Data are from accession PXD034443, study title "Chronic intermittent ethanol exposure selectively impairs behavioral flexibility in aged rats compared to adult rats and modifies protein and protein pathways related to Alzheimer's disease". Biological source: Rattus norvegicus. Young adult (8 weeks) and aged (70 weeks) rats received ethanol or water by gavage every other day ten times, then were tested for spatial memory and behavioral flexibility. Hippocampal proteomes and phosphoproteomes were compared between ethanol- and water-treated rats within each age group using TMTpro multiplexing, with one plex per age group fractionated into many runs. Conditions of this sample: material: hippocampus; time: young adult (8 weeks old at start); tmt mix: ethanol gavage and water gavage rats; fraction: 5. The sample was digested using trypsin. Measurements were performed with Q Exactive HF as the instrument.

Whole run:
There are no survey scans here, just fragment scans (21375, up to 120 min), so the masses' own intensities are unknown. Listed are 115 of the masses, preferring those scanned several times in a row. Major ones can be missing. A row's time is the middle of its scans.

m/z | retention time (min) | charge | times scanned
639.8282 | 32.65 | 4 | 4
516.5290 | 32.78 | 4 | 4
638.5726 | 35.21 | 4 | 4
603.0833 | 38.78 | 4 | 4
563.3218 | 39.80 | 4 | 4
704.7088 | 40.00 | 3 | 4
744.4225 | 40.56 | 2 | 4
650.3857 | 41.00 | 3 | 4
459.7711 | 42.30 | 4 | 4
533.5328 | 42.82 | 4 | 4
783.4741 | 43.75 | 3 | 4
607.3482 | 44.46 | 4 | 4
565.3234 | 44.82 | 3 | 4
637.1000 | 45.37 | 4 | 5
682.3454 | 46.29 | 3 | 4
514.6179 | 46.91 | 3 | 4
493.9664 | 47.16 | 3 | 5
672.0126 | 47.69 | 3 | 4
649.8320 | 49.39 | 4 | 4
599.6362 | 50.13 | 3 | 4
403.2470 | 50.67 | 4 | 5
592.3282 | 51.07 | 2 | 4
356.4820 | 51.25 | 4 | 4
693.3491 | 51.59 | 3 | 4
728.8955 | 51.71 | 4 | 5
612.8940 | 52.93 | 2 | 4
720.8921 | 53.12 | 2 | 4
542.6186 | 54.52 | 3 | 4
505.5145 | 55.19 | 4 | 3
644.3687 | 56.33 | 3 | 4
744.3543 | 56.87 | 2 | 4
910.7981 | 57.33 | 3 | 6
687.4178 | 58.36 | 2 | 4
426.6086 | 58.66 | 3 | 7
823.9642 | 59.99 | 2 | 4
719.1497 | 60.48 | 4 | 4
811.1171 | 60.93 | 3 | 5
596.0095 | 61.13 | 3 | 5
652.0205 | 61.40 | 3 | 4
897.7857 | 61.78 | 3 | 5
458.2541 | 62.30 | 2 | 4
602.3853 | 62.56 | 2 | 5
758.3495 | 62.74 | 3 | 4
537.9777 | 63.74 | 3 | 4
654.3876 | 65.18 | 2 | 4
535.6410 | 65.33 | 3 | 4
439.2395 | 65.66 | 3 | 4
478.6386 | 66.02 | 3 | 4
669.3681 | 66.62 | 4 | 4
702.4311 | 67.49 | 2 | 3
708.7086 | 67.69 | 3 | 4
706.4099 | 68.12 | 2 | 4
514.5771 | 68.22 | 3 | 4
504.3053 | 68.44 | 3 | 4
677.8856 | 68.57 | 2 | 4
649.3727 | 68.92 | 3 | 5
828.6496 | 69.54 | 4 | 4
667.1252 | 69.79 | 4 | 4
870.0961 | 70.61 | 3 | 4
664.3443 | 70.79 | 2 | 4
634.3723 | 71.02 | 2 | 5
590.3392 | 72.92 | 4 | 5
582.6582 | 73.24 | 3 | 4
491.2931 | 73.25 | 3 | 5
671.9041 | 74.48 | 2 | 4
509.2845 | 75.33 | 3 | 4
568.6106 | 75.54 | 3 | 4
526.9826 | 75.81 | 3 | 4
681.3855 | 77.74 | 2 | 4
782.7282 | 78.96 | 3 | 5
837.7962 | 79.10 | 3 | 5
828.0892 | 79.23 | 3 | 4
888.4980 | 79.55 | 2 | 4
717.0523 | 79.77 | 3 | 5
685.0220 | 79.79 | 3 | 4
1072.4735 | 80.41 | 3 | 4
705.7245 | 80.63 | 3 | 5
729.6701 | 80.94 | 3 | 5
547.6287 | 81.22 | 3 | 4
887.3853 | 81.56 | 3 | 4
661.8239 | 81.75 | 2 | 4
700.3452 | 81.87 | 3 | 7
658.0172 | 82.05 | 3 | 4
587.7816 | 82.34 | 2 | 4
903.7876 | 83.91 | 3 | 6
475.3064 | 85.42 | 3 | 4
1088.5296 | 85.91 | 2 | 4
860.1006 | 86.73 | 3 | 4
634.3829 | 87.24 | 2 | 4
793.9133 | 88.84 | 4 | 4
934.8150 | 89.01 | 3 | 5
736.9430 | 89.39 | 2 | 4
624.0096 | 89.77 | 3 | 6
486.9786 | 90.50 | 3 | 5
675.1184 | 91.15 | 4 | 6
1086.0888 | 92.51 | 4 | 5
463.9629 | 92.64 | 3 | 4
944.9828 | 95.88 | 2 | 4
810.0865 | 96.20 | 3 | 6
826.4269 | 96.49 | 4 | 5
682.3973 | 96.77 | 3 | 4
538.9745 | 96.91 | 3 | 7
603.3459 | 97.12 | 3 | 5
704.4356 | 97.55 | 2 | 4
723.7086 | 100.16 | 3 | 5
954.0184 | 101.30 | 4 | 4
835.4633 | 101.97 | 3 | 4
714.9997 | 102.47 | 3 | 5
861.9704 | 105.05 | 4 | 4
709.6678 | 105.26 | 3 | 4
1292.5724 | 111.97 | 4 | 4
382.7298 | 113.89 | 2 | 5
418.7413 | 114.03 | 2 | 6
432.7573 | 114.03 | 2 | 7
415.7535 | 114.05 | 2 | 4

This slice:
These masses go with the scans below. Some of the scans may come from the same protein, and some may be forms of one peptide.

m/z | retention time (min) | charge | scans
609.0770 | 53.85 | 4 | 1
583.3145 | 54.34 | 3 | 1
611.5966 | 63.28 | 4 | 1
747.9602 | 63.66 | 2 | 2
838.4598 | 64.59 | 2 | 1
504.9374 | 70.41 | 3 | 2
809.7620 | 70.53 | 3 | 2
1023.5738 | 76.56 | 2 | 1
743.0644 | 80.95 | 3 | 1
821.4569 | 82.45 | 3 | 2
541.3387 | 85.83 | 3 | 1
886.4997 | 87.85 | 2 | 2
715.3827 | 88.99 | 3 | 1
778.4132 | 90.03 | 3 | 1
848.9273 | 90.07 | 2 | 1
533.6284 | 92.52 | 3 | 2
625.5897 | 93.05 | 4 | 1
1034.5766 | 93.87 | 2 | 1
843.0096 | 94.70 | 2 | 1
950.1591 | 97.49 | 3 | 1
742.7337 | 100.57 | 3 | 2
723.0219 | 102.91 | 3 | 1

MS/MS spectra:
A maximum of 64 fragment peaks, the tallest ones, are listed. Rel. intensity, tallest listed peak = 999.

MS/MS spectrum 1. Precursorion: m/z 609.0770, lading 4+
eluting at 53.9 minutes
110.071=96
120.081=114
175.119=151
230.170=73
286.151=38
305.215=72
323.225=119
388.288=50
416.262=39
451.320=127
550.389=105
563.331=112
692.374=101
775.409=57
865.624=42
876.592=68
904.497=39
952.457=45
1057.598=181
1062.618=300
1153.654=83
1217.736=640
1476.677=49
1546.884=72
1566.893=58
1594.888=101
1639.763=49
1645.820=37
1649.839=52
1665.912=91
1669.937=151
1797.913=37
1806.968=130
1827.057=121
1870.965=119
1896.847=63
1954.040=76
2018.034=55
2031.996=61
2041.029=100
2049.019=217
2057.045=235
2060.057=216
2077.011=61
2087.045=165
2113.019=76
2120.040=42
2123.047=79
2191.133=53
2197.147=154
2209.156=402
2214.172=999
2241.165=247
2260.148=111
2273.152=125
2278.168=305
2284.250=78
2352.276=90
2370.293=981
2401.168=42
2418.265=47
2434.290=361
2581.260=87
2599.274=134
Peptide call: [+304.2071]-RK[+304.2071]PM[+15.9949]SQEEMEFIQR
Estimated confidence: 60%
Close rivals: [+304.2071]-RK[+304.2071]PMSQEEM[+15.9949]EFIQR 30%
The fragments leave the site open.
From: Alpha-ketoglutarate dehydrogenase subunit 4 (Kgd4, A0A8I6AK02)
Fragment matches, assuming the first: 175.119 -> y1, 416.262 -> y3, 563.331 -> y4, 692.374 -> y5, 952.457 -> y7, 1870.965 -> b10, 2018.034 -> b11, 286.151 -> y2-NH3, 1476.677 -> y12-CH4SO, 876.592 -> b2-NH3, 1546.884 -> b8-CH4SO, 1806.968 -> b10-CH4SO, 1954.040 -> b11-CH4SO, 2241.165 -> b13-H2O, 865.624 -> a2, 120.081 -> imm(F), 305.215 -> tag ion

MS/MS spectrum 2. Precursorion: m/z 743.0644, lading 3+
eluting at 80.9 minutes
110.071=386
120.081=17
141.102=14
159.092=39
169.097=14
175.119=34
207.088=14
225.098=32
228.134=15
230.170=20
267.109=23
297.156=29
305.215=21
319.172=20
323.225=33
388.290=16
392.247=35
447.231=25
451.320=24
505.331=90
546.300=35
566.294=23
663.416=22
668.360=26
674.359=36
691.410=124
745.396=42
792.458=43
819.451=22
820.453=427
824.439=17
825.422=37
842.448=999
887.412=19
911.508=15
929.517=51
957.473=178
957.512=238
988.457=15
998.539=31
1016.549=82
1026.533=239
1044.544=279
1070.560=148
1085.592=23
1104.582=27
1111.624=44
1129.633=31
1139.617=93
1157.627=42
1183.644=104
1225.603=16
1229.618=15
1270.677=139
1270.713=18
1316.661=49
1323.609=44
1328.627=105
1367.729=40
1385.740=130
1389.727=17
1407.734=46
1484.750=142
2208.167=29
Peptide call: [+304.2071]-SIWEHSLLDPAQVQSGR
Estimated confidence: 99%
From: ARF GTPase-activating protein GIT1 (Git1, Q9Z272)
Fragment matches: 175.119 -> y1, 319.172 -> y3, 447.231 -> y4, 546.300 -> y5, 674.359 -> y6, 745.396 -> y7, 842.448 -> y8, 957.473 -> y9, 1070.560 -> y10, 1183.644 -> y11, 1270.677 -> y12, 1407.734 -> y13, 392.247 -> b1, 505.331 -> b2, 691.410 -> b3, 820.453 -> b4, 957.512 -> b5, 1044.544 -> b6, 1157.627 -> b7, 1270.713 -> b8, 1385.740 -> b9, 824.439 -> y8-H2O, 825.422 -> y8-NH3, 1389.727 -> y13-H2O, 1026.533 -> b6-H2O, 1139.617 -> b7-H2O, 1367.729 -> b9-H2O, 663.416 -> a3, 792.458 -> a4, 929.517 -> a5, 1016.549 -> a6, 1129.633 -> a7, 141.102 -> internal PA-CO, 169.097 -> internal PA, 207.088 -> internal HS-H2O, 225.098 -> internal HS, 228.134 -> internal QV, 267.109 -> internal EH, 297.156 -> internal PAQ, 110.071 -> imm(H), 159.092 -> imm(W), 305.215 -> tag ion

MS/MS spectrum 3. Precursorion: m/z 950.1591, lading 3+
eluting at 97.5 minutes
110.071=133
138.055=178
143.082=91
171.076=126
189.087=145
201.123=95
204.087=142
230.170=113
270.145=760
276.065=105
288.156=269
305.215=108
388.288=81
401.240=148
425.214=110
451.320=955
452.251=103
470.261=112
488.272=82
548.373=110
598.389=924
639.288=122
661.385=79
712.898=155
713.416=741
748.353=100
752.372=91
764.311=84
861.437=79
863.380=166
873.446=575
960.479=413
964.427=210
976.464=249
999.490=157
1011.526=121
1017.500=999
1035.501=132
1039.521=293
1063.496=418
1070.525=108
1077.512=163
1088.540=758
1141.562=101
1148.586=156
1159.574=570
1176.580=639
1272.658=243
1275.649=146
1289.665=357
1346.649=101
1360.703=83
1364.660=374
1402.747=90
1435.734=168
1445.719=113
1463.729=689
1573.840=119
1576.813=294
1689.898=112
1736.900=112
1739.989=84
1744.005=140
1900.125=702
Peptide call: STVLSLDWHPNNVLLAAGSC[+57.0215]DFK[+304.2071]
Estimated confidence: 99%
From: Actin-related protein 2/3 complex subunit 1A (Arpc1a, Q99PD4) (or a close relative)
Fragment matches: 451.320 -> y1, 598.389 -> y2, 713.416 -> y3, 873.446 -> y4, 960.479 -> y5, 1017.500 -> y6, 1088.540 -> y7, 1159.574 -> y8, 1272.658 -> y9, 189.087 -> b2, 288.156 -> b3, 401.240 -> b4, 488.272 -> b5, 1039.521 -> b9, 1364.660 -> b12, 1463.729 -> b13, 1576.813 -> b14, 1689.898 -> b15, 999.490 -> y6-H2O, 1070.525 -> y7-H2O, 1141.562 -> y8-H2O, 171.076 -> b2-H2O, 270.145 -> b3-H2O, 470.261 -> b5-H2O, 1346.649 -> b12-H2O, 1445.719 -> b13-H2O, 1011.526 -> a9, 1435.734 -> a13, 143.082 -> internal AA, 201.123 -> internal TV, 276.065 -> internal C[+57.0215]D, 425.214 -> internal PNNV, 110.071 -> imm(H), 305.215 -> tag ion

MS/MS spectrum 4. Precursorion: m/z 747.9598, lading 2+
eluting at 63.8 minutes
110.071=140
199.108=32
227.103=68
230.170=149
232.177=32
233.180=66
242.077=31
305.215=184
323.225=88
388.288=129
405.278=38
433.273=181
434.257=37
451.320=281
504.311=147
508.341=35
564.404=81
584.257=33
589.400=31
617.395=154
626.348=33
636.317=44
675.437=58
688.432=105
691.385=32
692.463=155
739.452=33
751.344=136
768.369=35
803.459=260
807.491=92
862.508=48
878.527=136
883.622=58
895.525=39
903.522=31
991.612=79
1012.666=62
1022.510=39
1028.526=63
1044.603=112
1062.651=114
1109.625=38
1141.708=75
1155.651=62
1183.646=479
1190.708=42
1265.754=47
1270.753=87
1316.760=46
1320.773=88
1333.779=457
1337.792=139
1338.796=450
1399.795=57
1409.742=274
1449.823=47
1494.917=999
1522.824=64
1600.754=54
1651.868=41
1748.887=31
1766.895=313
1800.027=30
Peptide call: [+304.2071]-QALADQLK[+304.2071]
Estimated confidence: 99%
From: E3 UFM1-protein ligase 1 (Ufl1, B2GV24)
Fragment matches: 451.320 -> y1, 564.404 -> y2, 692.463 -> y3, 807.491 -> y4, 878.527 -> y5, 991.612 -> y6, 1062.651 -> y7, 433.273 -> b1, 504.311 -> b2, 617.395 -> b3, 688.432 -> b4, 803.459 -> b5, 1044.603 -> b7, 675.437 -> y3-NH3, 405.278 -> a1, 589.400 -> a3, 739.452 -> precursor-NH3²⁺, 1494.917 -> precursor, 305.215 -> tag ion

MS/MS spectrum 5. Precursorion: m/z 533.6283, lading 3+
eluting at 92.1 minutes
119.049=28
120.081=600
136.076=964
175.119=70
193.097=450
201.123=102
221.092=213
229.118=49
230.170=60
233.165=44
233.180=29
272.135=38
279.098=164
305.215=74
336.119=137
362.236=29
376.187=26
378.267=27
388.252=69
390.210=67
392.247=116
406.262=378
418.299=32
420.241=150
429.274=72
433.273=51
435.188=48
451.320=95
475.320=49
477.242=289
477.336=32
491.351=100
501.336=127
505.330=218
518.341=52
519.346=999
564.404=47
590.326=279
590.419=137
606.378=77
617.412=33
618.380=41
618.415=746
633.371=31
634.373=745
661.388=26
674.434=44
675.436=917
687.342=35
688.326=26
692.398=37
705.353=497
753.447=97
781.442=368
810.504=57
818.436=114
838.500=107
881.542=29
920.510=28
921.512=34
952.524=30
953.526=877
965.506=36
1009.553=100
Peptide call: [+304.2071]-SLEFLDLSTNR
Estimated confidence: 99%
From: Leucine-rich repeat transmembrane neuronal protein 2 (Lrrtm2, D4A7P2)
Fragment matches: 175.119 -> y1, 390.210 -> y3, 477.242 -> y4, 590.326 -> y5, 705.353 -> y6, 818.436 -> y7, 965.506 -> y8, 392.247 -> b1, 505.330 -> b2, 634.373 -> b3, 781.442 -> b4, 1009.553 -> b6, 272.135 -> y2-NH3, 687.342 -> y6-H2O, 688.326 -> y6-NH3, 477.336 -> a2, 606.378 -> a3, 753.447 -> a4, 376.187 -> internal FLD, 120.081 -> imm(F), 305.215 -> tag ion

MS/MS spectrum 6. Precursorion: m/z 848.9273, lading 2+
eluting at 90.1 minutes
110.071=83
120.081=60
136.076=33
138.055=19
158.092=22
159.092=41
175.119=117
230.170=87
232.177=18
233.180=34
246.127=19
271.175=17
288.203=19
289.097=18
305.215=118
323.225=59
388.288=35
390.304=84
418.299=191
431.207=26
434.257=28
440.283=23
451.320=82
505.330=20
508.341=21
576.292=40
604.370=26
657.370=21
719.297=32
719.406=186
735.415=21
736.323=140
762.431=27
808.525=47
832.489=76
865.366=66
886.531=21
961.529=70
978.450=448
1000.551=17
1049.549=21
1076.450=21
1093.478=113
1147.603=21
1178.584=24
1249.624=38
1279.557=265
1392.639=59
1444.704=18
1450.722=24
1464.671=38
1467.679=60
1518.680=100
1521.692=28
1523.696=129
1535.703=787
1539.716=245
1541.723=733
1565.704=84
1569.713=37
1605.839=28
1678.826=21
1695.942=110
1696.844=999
Peptide call: [+304.2071]-LWDIEC[+57.0215]GAC[+57.0215]LR
Estimated confidence: 99%
From: Beta-transducin repeat containing E3 ubiquitin protein ligase (Btrc, A0A8I6G2R1)
Fragment matches: 175.119 -> y1, 288.203 -> y2, 576.292 -> y5, 736.323 -> y6, 865.366 -> y7, 978.450 -> y8, 1093.478 -> y9, 1279.557 -> y10, 418.299 -> b1, 719.406 -> b3, 832.489 -> b4, 961.529 -> b5, 1178.584 -> b7, 1249.624 -> b8, 158.092 -> y1-NH3, 271.175 -> y2-NH3, 431.207 -> y3-NH3, 719.297 -> y6-NH3, 1076.450 -> y9-NH3, 390.304 -> a1, 1696.844 -> precursor, 289.097 -> internal C[+57.0215]GA, 159.092 -> imm(W), 305.215 -> tag ion

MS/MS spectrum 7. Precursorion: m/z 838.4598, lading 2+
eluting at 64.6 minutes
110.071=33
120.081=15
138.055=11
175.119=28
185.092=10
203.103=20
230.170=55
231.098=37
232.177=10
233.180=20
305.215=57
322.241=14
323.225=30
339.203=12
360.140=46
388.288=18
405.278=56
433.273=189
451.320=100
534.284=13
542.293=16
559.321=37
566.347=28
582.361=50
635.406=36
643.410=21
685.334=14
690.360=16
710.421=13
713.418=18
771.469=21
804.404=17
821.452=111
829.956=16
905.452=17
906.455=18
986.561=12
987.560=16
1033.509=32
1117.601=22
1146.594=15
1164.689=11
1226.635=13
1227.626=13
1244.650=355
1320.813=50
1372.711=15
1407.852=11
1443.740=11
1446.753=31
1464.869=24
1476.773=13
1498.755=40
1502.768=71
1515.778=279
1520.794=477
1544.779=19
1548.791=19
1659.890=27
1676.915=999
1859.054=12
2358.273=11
Peptide call: [+304.2071]-QPLQTNMPSISR
Estimated confidence: 90%
From: Adenomatous polyposis coli protein (Apc, P70478)
Fragment matches: 175.119 -> y1, 559.321 -> y5, 690.360 -> y6, 804.404 -> y7, 905.452 -> y8, 1033.509 -> y9, 1146.594 -> y10, 433.273 -> b1, 643.410 -> b3, 771.469 -> b4, 986.561 -> b6, 1117.601 -> b7, 542.293 -> y5-NH3, 405.278 -> a1, 305.215 -> tag ion, 906.455 -> y8 iso1

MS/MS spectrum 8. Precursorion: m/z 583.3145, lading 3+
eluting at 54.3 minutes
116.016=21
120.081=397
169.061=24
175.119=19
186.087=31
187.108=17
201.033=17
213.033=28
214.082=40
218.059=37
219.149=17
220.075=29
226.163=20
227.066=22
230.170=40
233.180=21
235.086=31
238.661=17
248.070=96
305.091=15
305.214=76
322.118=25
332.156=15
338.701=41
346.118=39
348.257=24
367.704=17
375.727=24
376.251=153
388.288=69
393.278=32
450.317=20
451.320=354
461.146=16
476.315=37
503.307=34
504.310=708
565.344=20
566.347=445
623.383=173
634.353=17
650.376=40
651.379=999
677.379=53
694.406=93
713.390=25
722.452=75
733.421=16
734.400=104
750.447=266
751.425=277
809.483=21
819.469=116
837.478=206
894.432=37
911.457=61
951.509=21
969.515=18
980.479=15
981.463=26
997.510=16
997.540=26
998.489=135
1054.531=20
Peptide call: [+304.2071]-AQFVSC[+57.0215]GQDK[+304.2071]
Estimated confidence: 99%
From: Echinoderm microtubule-associated protein-like 2 (Eml2, Q6P6T4)
Fragment matches: 451.320 -> y1, 226.163 -> y1²⁺, 566.347 -> y2, 694.406 -> y3, 751.425 -> y4, 911.457 -> y5, 998.489 -> y6, 376.251 -> b1, 504.310 -> b2, 651.379 -> b3, 750.447 -> b4, 837.478 -> b5, 997.510 -> b6, 1054.531 -> b7, 677.379 -> y3-NH3, 338.701 -> y3-H2O²⁺, 734.400 -> y4-NH3, 367.704 -> y4-NH3²⁺, 894.432 -> y5-NH3, 981.463 -> y6-NH3, 634.353 -> b3-NH3, 733.421 -> b4-NH3, 819.469 -> b5-H2O, 980.479 -> b6-NH3, 348.257 -> a1, 476.315 -> a2, 623.383 -> a3, 722.452 -> a4, 809.483 -> a5, 969.515 -> a6, 186.087 -> internal GQ, 187.108 -> internal VS, 218.059 -> internal C[+57.0215]G, 220.075 -> internal SC[+57.0215]-CO, 248.070 -> internal SC[+57.0215], 305.091 -> internal SC[+57.0215]G, 346.118 -> internal C[+57.0215]GQ, 461.146 -> internal C[+57.0215]GQD, 120.081 -> imm(F), 305.214 -> tag ion

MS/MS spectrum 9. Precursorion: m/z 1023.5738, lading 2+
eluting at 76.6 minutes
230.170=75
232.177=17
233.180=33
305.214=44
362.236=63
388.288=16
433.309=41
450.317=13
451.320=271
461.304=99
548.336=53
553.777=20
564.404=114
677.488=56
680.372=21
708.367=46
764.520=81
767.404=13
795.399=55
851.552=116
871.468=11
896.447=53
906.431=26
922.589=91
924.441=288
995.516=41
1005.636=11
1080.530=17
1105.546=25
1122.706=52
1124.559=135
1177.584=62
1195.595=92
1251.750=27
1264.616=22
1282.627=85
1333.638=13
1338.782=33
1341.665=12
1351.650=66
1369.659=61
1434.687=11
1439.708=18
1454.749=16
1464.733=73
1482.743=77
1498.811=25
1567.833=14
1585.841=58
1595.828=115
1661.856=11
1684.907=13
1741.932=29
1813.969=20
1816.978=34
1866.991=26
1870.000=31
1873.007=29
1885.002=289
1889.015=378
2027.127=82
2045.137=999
Peptide call: [+304.2071]-GVSC[+57.0215]SEVTASSLIK[+304.2071]
Estimated confidence: 99%
From: Beta-adducin (Add2, Q05764)
Fragment matches: 451.320 -> y1, 564.404 -> y2, 677.488 -> y3, 764.520 -> y4, 851.552 -> y5, 922.589 -> y6, 1122.706 -> y8, 1251.750 -> y9, 1338.782 -> y10, 1498.811 -> y11, 1585.841 -> y12, 1684.907 -> y13, 362.236 -> b1, 461.304 -> b2, 548.336 -> b3, 708.367 -> b4, 795.399 -> b5, 924.441 -> b6, 1124.559 -> b8, 1195.595 -> b9, 1282.627 -> b10, 1369.659 -> b11, 1482.743 -> b12, 1595.828 -> b13, 1005.636 -> y7-H2O, 1567.833 -> y12-H2O, 906.431 -> b6-H2O, 1177.584 -> b9-H2O, 1264.616 -> b10-H2O, 1351.650 -> b11-H2O, 1464.733 -> b12-H2O, 433.309 -> a2, 680.372 -> a4, 767.404 -> a5, 896.447 -> a6, 1341.665 -> a11, 1454.749 -> a12, 305.214 -> tag ion

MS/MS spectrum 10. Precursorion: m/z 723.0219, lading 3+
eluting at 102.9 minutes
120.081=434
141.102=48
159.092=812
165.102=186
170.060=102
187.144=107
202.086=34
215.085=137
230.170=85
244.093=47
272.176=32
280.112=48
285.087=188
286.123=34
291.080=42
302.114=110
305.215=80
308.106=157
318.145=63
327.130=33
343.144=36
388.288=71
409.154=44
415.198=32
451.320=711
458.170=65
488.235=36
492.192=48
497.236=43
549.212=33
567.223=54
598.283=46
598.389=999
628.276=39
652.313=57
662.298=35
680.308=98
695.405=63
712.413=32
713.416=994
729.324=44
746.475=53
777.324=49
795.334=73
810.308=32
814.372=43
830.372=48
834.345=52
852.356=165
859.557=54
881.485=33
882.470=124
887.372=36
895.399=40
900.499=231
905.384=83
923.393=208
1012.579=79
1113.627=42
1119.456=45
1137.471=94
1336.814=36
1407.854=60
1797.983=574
Peptide call: FC[+57.0215]TTGIDGAMTIWDFK[+304.2071]
Estimated confidence: 99%
From: Actin-related protein 2/3 complex subunit 1A (Arpc1a, Q99PD4)
Fragment matches: 451.320 -> y1, 598.389 -> y2, 713.416 -> y3, 1012.579 -> y5, 1113.627 -> y6, 308.106 -> b2, 409.154 -> b3, 567.223 -> b5, 680.308 -> b6, 795.334 -> b7, 852.356 -> b8, 923.393 -> b9, 695.405 -> y3-H2O, 881.485 -> y4-H2O, 882.470 -> y4-NH3, 492.192 -> b4-H2O, 549.212 -> b5-H2O, 662.298 -> b6-H2O, 777.324 -> b7-H2O, 834.345 -> b8-H2O, 905.384 -> b9-H2O, 1137.471 -> b11-H2O, 280.112 -> a2, 652.313 -> a6, 895.399 -> a9, 244.093 -> internal DGA, 302.114 -> internal WD, 415.198 -> internal IWD, 120.081 -> imm(F), 159.092 -> imm(W), 305.215 -> tag ion

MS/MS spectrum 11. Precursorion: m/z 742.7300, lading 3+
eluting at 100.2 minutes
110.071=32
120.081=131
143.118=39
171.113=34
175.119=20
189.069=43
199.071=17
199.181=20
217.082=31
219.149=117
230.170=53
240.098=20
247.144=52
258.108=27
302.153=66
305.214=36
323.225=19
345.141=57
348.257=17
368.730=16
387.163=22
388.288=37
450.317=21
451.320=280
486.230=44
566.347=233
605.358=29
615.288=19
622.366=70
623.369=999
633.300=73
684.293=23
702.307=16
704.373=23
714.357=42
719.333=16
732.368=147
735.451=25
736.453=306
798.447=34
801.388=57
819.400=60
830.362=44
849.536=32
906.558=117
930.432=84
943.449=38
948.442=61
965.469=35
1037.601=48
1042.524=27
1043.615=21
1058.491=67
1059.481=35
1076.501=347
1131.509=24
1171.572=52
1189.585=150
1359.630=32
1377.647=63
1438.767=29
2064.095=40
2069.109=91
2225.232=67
Peptide call: FVGGSGQVSEQIMGLLGDK[+304.2071]
Estimated confidence: 99%
From: Amine oxidase [flavin-containing] A (Maoa, P21396)
Fragment matches: 451.320 -> y1, 566.347 -> y2, 623.369 -> y3, 736.453 -> y4, 368.730 -> y4²⁺, 849.536 -> y5, 906.558 -> y6, 1037.601 -> y7, 247.144 -> b2, 633.300 -> b7, 732.368 -> b8, 819.400 -> b9, 948.442 -> b10, 1076.501 -> b11, 1189.585 -> b12, 1377.647 -> b14, 605.358 -> y3-H2O, 615.288 -> b7-H2O, 714.357 -> b8-H2O, 801.388 -> b9-H2O, 930.432 -> b10-H2O, 1058.491 -> b11-H2O, 1059.481 -> b11-NH3, 1171.572 -> b12-H2O, 1359.630 -> b14-H2O, 219.149 -> a2, 704.373 -> a8, 143.118 -> internal GL-CO, 171.113 -> internal GL, 189.069 -> internal MG, 199.071 -> internal SE-H2O, 217.082 -> internal SE, 240.098 -> internal EQ-H2O, 258.108 -> internal EQ, 302.153 -> internal IMG, 345.141 -> internal SEQ, 120.081 -> imm(F), 305.214 -> tag ion

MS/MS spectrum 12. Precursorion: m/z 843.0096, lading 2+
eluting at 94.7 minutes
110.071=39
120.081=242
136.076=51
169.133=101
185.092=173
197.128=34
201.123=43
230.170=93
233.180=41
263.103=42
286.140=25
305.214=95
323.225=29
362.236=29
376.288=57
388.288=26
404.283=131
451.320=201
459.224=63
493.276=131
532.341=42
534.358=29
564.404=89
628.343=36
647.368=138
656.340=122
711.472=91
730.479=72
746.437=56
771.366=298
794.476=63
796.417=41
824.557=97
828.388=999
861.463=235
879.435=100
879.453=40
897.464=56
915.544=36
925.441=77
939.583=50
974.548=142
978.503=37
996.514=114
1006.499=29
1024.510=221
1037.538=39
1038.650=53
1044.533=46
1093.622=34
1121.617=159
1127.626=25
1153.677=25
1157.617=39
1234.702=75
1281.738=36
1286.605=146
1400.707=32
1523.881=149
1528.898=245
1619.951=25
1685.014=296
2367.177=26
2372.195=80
Peptide call: [+304.2071]-VQDVDLFIK[+304.2071]
Estimated confidence: 99%
From: O-phosphoseryl-tRNA(Sec) selenium transferase (Sepsecs, A6IJH3)
Fragment matches: 451.320 -> y1, 564.404 -> y2, 711.472 -> y3, 824.557 -> y4, 939.583 -> y5, 1038.650 -> y6, 1153.677 -> y7, 1281.738 -> y8, 404.283 -> b1, 532.341 -> b2, 647.368 -> b3, 746.437 -> b4, 861.463 -> b5, 974.548 -> b6, 1121.617 -> b7, 1234.702 -> b8, 376.288 -> a1, 1093.622 -> a7, 1685.014 -> precursor, 120.081 -> imm(F), 305.214 -> tag ion
Probable co-eluting peptide: [+304.2071]-AGFSETFLNEM[+15.9949]IAPVM[+15.9949]K[+304.2071], 3+, precursor 842.45. Ions: 794.476 -> y4, 796.417 -> b5, 897.464 -> b6, 1044.533 -> b7, 1157.617 -> b8, 1400.707 -> b10

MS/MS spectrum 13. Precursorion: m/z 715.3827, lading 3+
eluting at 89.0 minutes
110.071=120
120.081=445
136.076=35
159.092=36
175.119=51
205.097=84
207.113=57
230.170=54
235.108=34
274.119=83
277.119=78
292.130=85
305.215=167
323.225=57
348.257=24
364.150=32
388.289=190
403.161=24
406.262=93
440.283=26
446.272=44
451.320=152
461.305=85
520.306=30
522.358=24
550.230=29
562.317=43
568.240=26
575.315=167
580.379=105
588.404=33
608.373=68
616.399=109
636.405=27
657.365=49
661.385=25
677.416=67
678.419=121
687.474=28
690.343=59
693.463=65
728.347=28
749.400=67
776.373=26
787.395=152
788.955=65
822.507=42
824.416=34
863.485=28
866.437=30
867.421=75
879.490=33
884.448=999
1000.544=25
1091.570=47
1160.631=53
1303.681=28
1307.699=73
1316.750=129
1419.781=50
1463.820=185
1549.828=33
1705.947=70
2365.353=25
Peptide call: FGSFEIFK[+304.2071]PPDELTGR
Estimated confidence: 99%
From: Selenoprotein O (Selenoo, B2GVA1)
Fragment matches: 175.119 -> y1, 446.272 -> y4, 575.315 -> y5, 690.343 -> y6, 787.395 -> y7, 884.448 -> y8, 1316.750 -> y9, 1463.820 -> y10, 788.955 -> y11²⁺, 1705.947 -> y12, 205.097 -> b2, 292.130 -> b3, 568.240 -> b5, 866.437 -> y8-H2O, 867.421 -> y8-NH3, 274.119 -> b3-H2O, 550.230 -> b5-H2O, 207.113 -> internal SF-CO, 235.108 -> internal SF, 277.119 -> internal FE, 364.150 -> internal SFE, 580.379 -> internal FK[+304.2071], 693.463 -> internal IFK[+304.2071], 822.507 -> internal EIFK[+304.2071], 120.081 -> imm(F), 305.215 -> tag ion

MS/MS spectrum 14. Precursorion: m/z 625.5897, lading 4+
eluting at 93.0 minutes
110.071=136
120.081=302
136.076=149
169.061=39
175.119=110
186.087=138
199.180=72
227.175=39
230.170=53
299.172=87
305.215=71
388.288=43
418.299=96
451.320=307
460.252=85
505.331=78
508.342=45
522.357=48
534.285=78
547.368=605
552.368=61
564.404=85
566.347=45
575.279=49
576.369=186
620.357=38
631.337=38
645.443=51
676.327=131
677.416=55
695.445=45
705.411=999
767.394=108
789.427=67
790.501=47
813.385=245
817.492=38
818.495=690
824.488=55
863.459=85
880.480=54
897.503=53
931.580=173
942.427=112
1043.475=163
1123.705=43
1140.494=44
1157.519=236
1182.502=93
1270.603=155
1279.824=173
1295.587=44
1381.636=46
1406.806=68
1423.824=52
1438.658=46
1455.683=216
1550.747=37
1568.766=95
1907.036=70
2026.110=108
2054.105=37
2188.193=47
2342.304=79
Peptide call: [+304.2071]-LSAELLLGQLNTEHTDADVR
Estimated confidence: 99%
From: TGF-beta activated kinase 1/MAP3K7 binding protein 1 (Tab1, A0A0U1RRU5)
Fragment matches: 175.119 -> y1, 460.252 -> y4, 575.279 -> y5, 676.327 -> y6, 813.385 -> y7, 942.427 -> y8, 1043.475 -> y9, 1157.519 -> y10, 1270.603 -> y11, 1455.683 -> y13, 1568.766 -> y14, 418.299 -> b1, 505.331 -> b2, 576.369 -> b3, 705.411 -> b4, 818.495 -> b5, 931.580 -> b6, 1140.494 -> y10-NH3, 1381.636 -> y12-NH3, 1438.658 -> y13-NH3, 1550.747 -> y14-H2O, 677.416 -> a4, 790.501 -> a5, 186.087 -> internal GQ, 199.180 -> internal LL-CO, 227.175 -> internal LL, 299.172 -> internal LGQ, 110.071 -> imm(H), 305.215 -> tag ion

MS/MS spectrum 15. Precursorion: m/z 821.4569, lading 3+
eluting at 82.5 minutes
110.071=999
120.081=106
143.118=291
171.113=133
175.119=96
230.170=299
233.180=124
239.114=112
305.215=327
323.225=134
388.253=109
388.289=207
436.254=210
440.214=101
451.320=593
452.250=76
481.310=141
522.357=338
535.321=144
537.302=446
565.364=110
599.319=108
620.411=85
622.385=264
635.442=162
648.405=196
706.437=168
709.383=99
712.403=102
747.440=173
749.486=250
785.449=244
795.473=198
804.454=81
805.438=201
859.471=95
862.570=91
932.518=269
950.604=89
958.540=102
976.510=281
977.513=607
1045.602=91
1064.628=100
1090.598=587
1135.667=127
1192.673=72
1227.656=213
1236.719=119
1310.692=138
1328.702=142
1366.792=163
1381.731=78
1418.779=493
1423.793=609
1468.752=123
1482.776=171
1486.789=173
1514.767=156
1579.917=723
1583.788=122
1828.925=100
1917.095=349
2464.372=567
Peptide call: [+304.2071]-MTPINDLHTADSLNLAK[+304.2071]
Estimated confidence: 99%
From: Beta-adducin (Add2, Q05764)
Fragment matches: 451.320 -> y1, 522.357 -> y2, 635.442 -> y3, 749.486 -> y4, 862.570 -> y5, 1064.628 -> y7, 1135.667 -> y8, 1236.719 -> y9, 436.254 -> b1, 537.302 -> b2, 747.440 -> b4, 976.510 -> b6, 440.214 -> internal PIND, 110.071 -> imm(H), 305.215 -> tag ion

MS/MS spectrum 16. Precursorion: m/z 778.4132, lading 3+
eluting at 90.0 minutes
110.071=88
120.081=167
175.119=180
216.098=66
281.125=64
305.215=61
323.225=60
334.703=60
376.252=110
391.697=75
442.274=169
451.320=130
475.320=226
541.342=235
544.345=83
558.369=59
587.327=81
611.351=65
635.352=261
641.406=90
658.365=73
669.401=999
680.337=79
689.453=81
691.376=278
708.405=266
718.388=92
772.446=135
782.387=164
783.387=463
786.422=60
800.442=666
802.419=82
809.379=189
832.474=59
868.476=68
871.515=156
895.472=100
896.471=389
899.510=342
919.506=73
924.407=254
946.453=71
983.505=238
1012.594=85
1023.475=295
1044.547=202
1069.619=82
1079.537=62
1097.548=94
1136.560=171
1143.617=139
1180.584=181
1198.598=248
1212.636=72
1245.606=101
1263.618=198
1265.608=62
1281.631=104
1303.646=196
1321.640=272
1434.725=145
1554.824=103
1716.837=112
Peptide call: [+304.2071]-HVQMVLGQLVDENYLDR
Estimated confidence: 99%
From: E3 UFM1-protein ligase 1 (Ufl1, B2GV24)
Fragment matches: 175.119 -> y1, 680.337 -> y5, 809.379 -> y6, 924.407 -> y7, 1023.475 -> y8, 1136.560 -> y9, 1321.640 -> y11, 1434.725 -> y12, 442.274 -> b1, 541.342 -> b2, 669.401 -> b3, 800.442 -> b4, 899.510 -> b5, 1012.594 -> b6, 1069.619 -> b7, 641.406 -> a3, 772.446 -> a4, 871.515 -> a5, 110.071 -> imm(H), 305.215 -> tag ion

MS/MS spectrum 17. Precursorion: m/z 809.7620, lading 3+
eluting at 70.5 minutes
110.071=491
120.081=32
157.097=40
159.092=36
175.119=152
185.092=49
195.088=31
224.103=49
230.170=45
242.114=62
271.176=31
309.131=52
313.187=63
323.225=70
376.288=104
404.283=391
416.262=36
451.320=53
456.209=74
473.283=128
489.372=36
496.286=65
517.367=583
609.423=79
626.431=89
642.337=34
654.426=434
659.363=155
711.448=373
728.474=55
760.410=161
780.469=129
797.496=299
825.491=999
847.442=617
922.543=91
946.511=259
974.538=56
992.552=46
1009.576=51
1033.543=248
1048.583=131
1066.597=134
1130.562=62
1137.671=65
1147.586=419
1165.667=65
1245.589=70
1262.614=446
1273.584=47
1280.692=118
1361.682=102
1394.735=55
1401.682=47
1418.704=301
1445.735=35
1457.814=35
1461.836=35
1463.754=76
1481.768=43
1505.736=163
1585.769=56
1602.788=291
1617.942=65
Peptide call: [+304.2071]-VIHGNPSGVDNSVSTWGGALR
Estimated confidence: 99%
From: Mevalonate kinase (Mvk, P17256)
Fragment matches: 175.119 -> y1, 416.262 -> y4, 473.283 -> y5, 659.363 -> y6, 760.410 -> y7, 847.442 -> y8, 946.511 -> y9, 1033.543 -> y10, 1147.586 -> y11, 1262.614 -> y12, 1361.682 -> y13, 1418.704 -> y14, 1505.736 -> y15, 1602.788 -> y16, 404.283 -> b1, 517.367 -> b2, 654.426 -> b3, 711.448 -> b4, 825.491 -> b5, 922.543 -> b6, 1009.576 -> b7, 1066.597 -> b8, 1165.667 -> b9, 1280.692 -> b10, 1394.735 -> b11, 1481.768 -> b12, 271.176 -> y2-NH3, 642.337 -> y6-NH3, 1130.562 -> y11-NH3, 1245.589 -> y12-NH3, 1401.682 -> y14-NH3, 1585.769 -> y16-NH3, 992.552 -> b7-NH3, 496.286 -> b7-H2O²⁺, 1048.583 -> b8-H2O, 1463.754 -> b12-H2O, 376.288 -> a1, 489.372 -> a2, 626.431 -> a3, 797.496 -> a5, 1137.671 -> a9, 157.097 -> internal GV, 185.092 -> internal PS, 195.088 -> internal HG, 224.103 -> internal PSG-H2O, 242.114 -> internal PSG, 309.131 -> internal HGN, 456.209 -> internal PSGVD, 110.071 -> imm(H), 159.092 -> imm(W)

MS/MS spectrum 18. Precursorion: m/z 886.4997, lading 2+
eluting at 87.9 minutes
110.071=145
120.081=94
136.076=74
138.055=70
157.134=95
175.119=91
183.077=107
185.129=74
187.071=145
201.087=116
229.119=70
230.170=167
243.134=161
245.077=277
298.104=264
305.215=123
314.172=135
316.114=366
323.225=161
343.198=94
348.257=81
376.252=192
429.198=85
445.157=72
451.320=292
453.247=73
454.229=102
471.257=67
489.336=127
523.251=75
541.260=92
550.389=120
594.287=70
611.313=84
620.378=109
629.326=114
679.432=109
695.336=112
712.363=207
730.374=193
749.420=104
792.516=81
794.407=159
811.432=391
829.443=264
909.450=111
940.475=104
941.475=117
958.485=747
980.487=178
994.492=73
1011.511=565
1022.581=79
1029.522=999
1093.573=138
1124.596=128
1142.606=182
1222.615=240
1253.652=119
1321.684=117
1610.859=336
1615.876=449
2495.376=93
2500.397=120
Peptide call: [+304.2071]-ALMEC[+57.0215]ALEVK[+304.2071]
Estimated confidence: 99%
From: Adenomatous polyposis coli protein (Apc, P70478)
Fragment matches: 451.320 -> y1, 550.389 -> y2, 679.432 -> y3, 792.516 -> y4, 376.252 -> b1, 489.336 -> b2, 620.378 -> b3, 749.420 -> b4, 909.450 -> b5, 980.487 -> b6, 1093.573 -> b7, 1222.615 -> b8, 1321.684 -> b9, 348.257 -> a1, 305.215 -> tag ion

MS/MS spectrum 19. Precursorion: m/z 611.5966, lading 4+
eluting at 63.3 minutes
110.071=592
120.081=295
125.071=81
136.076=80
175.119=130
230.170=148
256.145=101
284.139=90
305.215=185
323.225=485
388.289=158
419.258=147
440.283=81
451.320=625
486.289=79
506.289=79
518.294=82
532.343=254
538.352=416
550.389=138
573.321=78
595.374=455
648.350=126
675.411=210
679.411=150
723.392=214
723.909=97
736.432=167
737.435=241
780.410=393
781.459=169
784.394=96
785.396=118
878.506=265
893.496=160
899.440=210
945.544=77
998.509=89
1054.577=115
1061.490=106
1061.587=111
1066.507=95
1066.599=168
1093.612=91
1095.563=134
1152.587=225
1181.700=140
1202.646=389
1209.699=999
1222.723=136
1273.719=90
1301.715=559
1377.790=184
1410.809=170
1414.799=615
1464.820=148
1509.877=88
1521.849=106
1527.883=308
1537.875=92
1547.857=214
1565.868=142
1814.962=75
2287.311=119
Peptide call: [+304.2071]-EVDEK[+304.2071]PASTPWGSK[+304.2071]
Estimated confidence: 99%
From: Actin-related protein 2/3 complex subunit 1A (Arpc1a, Q99PD4)
Fragment matches: 451.320 -> y1, 538.352 -> y2, 595.374 -> y3, 781.459 -> y4, 878.506 -> y5, 648.350 -> b3, 1209.699 -> b5, 1377.790 -> b7, 1464.820 -> b8, 1565.868 -> b9, 723.909 -> b8-H2O²⁺, 1547.857 -> b9-H2O, 1181.700 -> a5, 1537.875 -> a9, 305.215 -> tag ion
Probable co-eluting peptide: [+304.2071]-NLFGPVNHEELTR, 3+, precursor 610.67. Ions: 175.119 -> y1, 518.294 -> y4, 532.343 -> b2, 679.411 -> b3, 736.432 -> b4, 784.394 -> y6

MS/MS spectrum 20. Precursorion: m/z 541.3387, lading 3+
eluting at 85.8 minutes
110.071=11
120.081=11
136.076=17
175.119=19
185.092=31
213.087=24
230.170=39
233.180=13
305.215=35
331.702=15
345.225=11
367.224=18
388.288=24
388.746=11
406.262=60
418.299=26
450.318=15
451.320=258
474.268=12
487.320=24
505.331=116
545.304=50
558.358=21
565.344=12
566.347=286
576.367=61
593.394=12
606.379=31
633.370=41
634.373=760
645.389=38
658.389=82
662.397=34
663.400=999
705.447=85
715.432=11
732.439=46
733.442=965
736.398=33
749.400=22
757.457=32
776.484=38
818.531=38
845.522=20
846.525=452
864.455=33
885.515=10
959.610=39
Peptide call: [+304.2071]-TVEVLLPDK[+304.2071]
Estimated confidence: 99%
From: SEC14-like protein 2 (Sec14l2, Q99MS0)
Fragment matches: 451.320 -> y1, 566.347 -> y2, 663.400 -> y3, 776.484 -> y4, 388.746 -> y4²⁺, 406.262 -> b1, 505.331 -> b2, 634.373 -> b3, 733.442 -> b4, 846.525 -> b5, 959.610 -> b6, 645.389 -> y3-H2O, 487.320 -> b2-H2O, 715.432 -> b4-H2O, 606.379 -> a3, 705.447 -> a4, 818.531 -> a5, 185.092 -> internal PD-CO, 213.087 -> internal PD, 305.215 -> tag ion

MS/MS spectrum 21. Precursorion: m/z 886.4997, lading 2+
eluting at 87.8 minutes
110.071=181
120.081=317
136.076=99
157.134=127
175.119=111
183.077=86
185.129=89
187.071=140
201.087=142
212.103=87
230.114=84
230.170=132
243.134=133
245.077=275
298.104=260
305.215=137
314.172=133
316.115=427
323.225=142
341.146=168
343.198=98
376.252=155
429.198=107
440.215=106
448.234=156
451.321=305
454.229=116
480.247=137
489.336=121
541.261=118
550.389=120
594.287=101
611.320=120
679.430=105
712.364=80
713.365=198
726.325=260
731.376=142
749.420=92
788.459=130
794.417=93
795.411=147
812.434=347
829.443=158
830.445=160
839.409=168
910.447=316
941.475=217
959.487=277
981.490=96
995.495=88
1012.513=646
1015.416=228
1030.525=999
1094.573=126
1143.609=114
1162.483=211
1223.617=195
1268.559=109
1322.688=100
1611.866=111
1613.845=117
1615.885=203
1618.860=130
Same precursor as scan 18 and at about the same time. The peaks in common include scan 18's b1, b2, b4, y1, y2 and y3.
Peptide call: [+304.2071]-ALMEC[+57.0215]ALEVK[+304.2071]
Estimated confidence: 90%
From: Adenomatous polyposis coli protein (Apc, P70478)
Fragment matches: 451.321 -> y1, 550.389 -> y2, 679.430 -> y3, 376.252 -> b1, 489.336 -> b2, 749.420 -> b4, 305.215 -> tag ion

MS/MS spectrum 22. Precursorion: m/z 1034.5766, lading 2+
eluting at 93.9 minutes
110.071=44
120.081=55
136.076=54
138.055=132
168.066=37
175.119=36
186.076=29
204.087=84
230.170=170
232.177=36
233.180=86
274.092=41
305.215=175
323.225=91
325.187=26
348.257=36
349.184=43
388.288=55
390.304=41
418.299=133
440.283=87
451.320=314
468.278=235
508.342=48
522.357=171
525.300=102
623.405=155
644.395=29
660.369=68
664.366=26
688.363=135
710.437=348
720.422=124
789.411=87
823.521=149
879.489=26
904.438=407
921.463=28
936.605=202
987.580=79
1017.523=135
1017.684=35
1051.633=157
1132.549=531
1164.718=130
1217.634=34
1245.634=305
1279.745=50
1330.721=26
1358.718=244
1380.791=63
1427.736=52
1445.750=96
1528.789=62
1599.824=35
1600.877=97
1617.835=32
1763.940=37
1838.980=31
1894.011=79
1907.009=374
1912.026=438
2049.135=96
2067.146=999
Peptide call: [+304.2071]-YGYTDIDLLSTAK[+304.2071]
Estimated confidence: 99%
From: TGF-beta activated kinase 1/MAP3K7 binding protein 1 (Tab1, A0A0U1RRU5)
Fragment matches: 451.320 -> y1, 522.357 -> y2, 623.405 -> y3, 710.437 -> y4, 823.521 -> y5, 936.605 -> y6, 1051.633 -> y7, 1164.718 -> y8, 1279.745 -> y9, 1380.791 -> y10, 1600.877 -> y12, 468.278 -> b1, 525.300 -> b2, 688.363 -> b3, 789.411 -> b4, 904.438 -> b5, 1017.523 -> b6, 1132.549 -> b7, 1245.634 -> b8, 1358.718 -> b9, 1445.750 -> b10, 1617.835 -> b12, 1427.736 -> b10-H2O, 1528.789 -> b11-H2O, 1599.824 -> b12-H2O, 440.283 -> a1, 660.369 -> a3, 1217.634 -> a8, 1330.721 -> a9, 136.076 -> imm(Y), 305.215 -> tag ion

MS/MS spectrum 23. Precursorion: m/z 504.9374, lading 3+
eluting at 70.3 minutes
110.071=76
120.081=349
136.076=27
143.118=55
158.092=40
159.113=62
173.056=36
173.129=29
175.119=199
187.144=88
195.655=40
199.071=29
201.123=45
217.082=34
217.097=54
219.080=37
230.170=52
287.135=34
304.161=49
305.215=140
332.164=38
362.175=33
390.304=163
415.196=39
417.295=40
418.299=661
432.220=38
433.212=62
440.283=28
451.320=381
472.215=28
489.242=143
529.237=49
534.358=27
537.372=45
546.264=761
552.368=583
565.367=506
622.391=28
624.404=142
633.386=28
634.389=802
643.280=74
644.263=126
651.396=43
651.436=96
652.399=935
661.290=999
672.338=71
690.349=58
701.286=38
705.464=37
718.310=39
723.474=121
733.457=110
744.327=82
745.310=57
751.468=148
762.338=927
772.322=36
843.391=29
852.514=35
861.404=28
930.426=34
Peptide call: [+304.2071]-IFSVTN[+0.9840]GGQER
Estimated confidence: 99%
From: Amine oxidase [flavin-containing] A (Maoa, P21396)
Fragment matches: 175.119 -> y1, 304.161 -> y2, 432.220 -> y3, 489.242 -> y4, 546.264 -> y5, 661.290 -> y6, 762.338 -> y7, 861.404 -> y8, 418.299 -> b1, 565.367 -> b2, 652.399 -> b3, 751.468 -> b4, 852.514 -> b5, 158.092 -> y1-NH3, 287.135 -> y2-NH3, 415.196 -> y3-NH3, 472.215 -> y4-NH3, 529.237 -> y5-NH3, 643.280 -> y6-H2O, 644.263 -> y6-NH3, 744.327 -> y7-H2O, 745.310 -> y7-NH3, 843.391 -> y8-H2O, 930.426 -> y9-H2O, 634.389 -> b3-H2O, 733.457 -> b4-H2O, 390.304 -> a1, 537.372 -> a2, 624.404 -> a3, 723.474 -> a4, 173.056 -> internal N[+0.9840]G, 173.129 -> internal VT-CO, 199.071 -> internal TN[+0.9840]-H2O, 201.123 -> internal VT, 217.082 -> internal TN[+0.9840], 120.081 -> imm(F), 305.215 -> tag ion

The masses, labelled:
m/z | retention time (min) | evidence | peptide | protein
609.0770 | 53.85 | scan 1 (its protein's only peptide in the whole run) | [+304.2071]-RK[+304.2071]PM[+15.9949]SQEEMEFIQR (site uncertain) | Kgd4 (rests on one peptide)
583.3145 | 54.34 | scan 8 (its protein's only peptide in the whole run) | [+304.2071]-AQFVSC[+57.0215]GQDK[+304.2071] | Eml2 (rests on one peptide)
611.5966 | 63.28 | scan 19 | [+304.2071]-EVDEK[+304.2071]PASTPWGSK[+304.2071] | Arpc1a
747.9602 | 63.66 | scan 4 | [+304.2071]-QALADQLK[+304.2071] | Ufl1
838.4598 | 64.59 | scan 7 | [+304.2071]-QPLQTNMPSISR | Apc
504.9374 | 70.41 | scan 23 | [+304.2071]-IFSVTN[+0.9840]GGQER | Maoa
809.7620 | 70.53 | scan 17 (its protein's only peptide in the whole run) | [+304.2071]-VIHGNPSGVDNSVSTWGGALR | Mvk (rests on one peptide)
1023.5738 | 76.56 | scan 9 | [+304.2071]-GVSC[+57.0215]SEVTASSLIK[+304.2071] | Add2
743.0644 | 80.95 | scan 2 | [+304.2071]-SIWEHSLLDPAQVQSGR | Git1
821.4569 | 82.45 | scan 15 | [+304.2071]-MTPINDLHTADSLNLAK[+304.2071] | Add2
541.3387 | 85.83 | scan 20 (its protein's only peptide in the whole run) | [+304.2071]-TVEVLLPDK[+304.2071] | Sec14l2 (rests on one peptide)
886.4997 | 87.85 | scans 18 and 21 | [+304.2071]-ALMEC[+57.0215]ALEVK[+304.2071] | Apc
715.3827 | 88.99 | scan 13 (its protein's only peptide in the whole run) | FGSFEIFK[+304.2071]PPDELTGR | Selenoo (rests on one peptide)
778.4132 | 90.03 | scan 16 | [+304.2071]-HVQMVLGQLVDENYLDR | Ufl1
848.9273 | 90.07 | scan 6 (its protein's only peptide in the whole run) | [+304.2071]-LWDIEC[+57.0215]GAC[+57.0215]LR | Btrc (rests on one peptide)
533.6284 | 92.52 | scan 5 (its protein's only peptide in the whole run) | [+304.2071]-SLEFLDLSTNR | Lrrtm2 (rests on one peptide)
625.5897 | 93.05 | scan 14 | [+304.2071]-LSAELLLGQLNTEHTDADVR | Tab1
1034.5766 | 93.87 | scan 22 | [+304.2071]-YGYTDIDLLSTAK[+304.2071] | Tab1
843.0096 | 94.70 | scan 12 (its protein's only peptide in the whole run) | [+304.2071]-VQDVDLFIK[+304.2071] | Sepsecs (rests on one peptide)
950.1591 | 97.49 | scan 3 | STVLSLDWHPNNVLLAAGSC[+57.0215]DFK[+304.2071] | Arpc1a (or a close relative)
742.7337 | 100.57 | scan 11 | FVGGSGQVSEQIMGLLGDK[+304.2071] | Maoa
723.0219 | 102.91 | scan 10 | FC[+57.0215]TTGIDGAMTIWDFK[+304.2071] | Arpc1a

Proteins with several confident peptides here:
- Scans 3, 10 and 19: 3 peptides of Actin-related protein 2/3 complex subunit 1A (Arpc1a, Q99PD4). These scans cover residues 143-165, 175-188 and 343-358 of its 370 residues. 1 of the peptides could also come from a close relative.
- Scans 4 and 16: 2 peptides of E3 UFM1-protein ligase 1 (Ufl1, B2GV24). These scans cover residues 106-122 and 669-676 of its 793 residues.
- Scans 7, 18 and 21: 2 peptides of Adenomatous polyposis coli protein (Apc, P70478). These scans cover residues 569-578 and 2215-2226 of its 2842 residues.
- Scans 9 and 15: 2 peptides of Beta-adducin (Add2, Q05764). These scans cover residues 112-128 and 174-187 of its 725 residues.
- Scans 11 and 23: 2 peptides of Amine oxidase [flavin-containing] A (Maoa, P21396). These scans cover residues 207-217 and 219-237 of its 526 residues.
- Scans 14 and 22: 2 peptides of TGF-beta activated kinase 1/MAP3K7 binding protein 1 (Tab1, A0A0U1RRU5). These scans cover residues 135-154 and 301-313 of its 553 residues.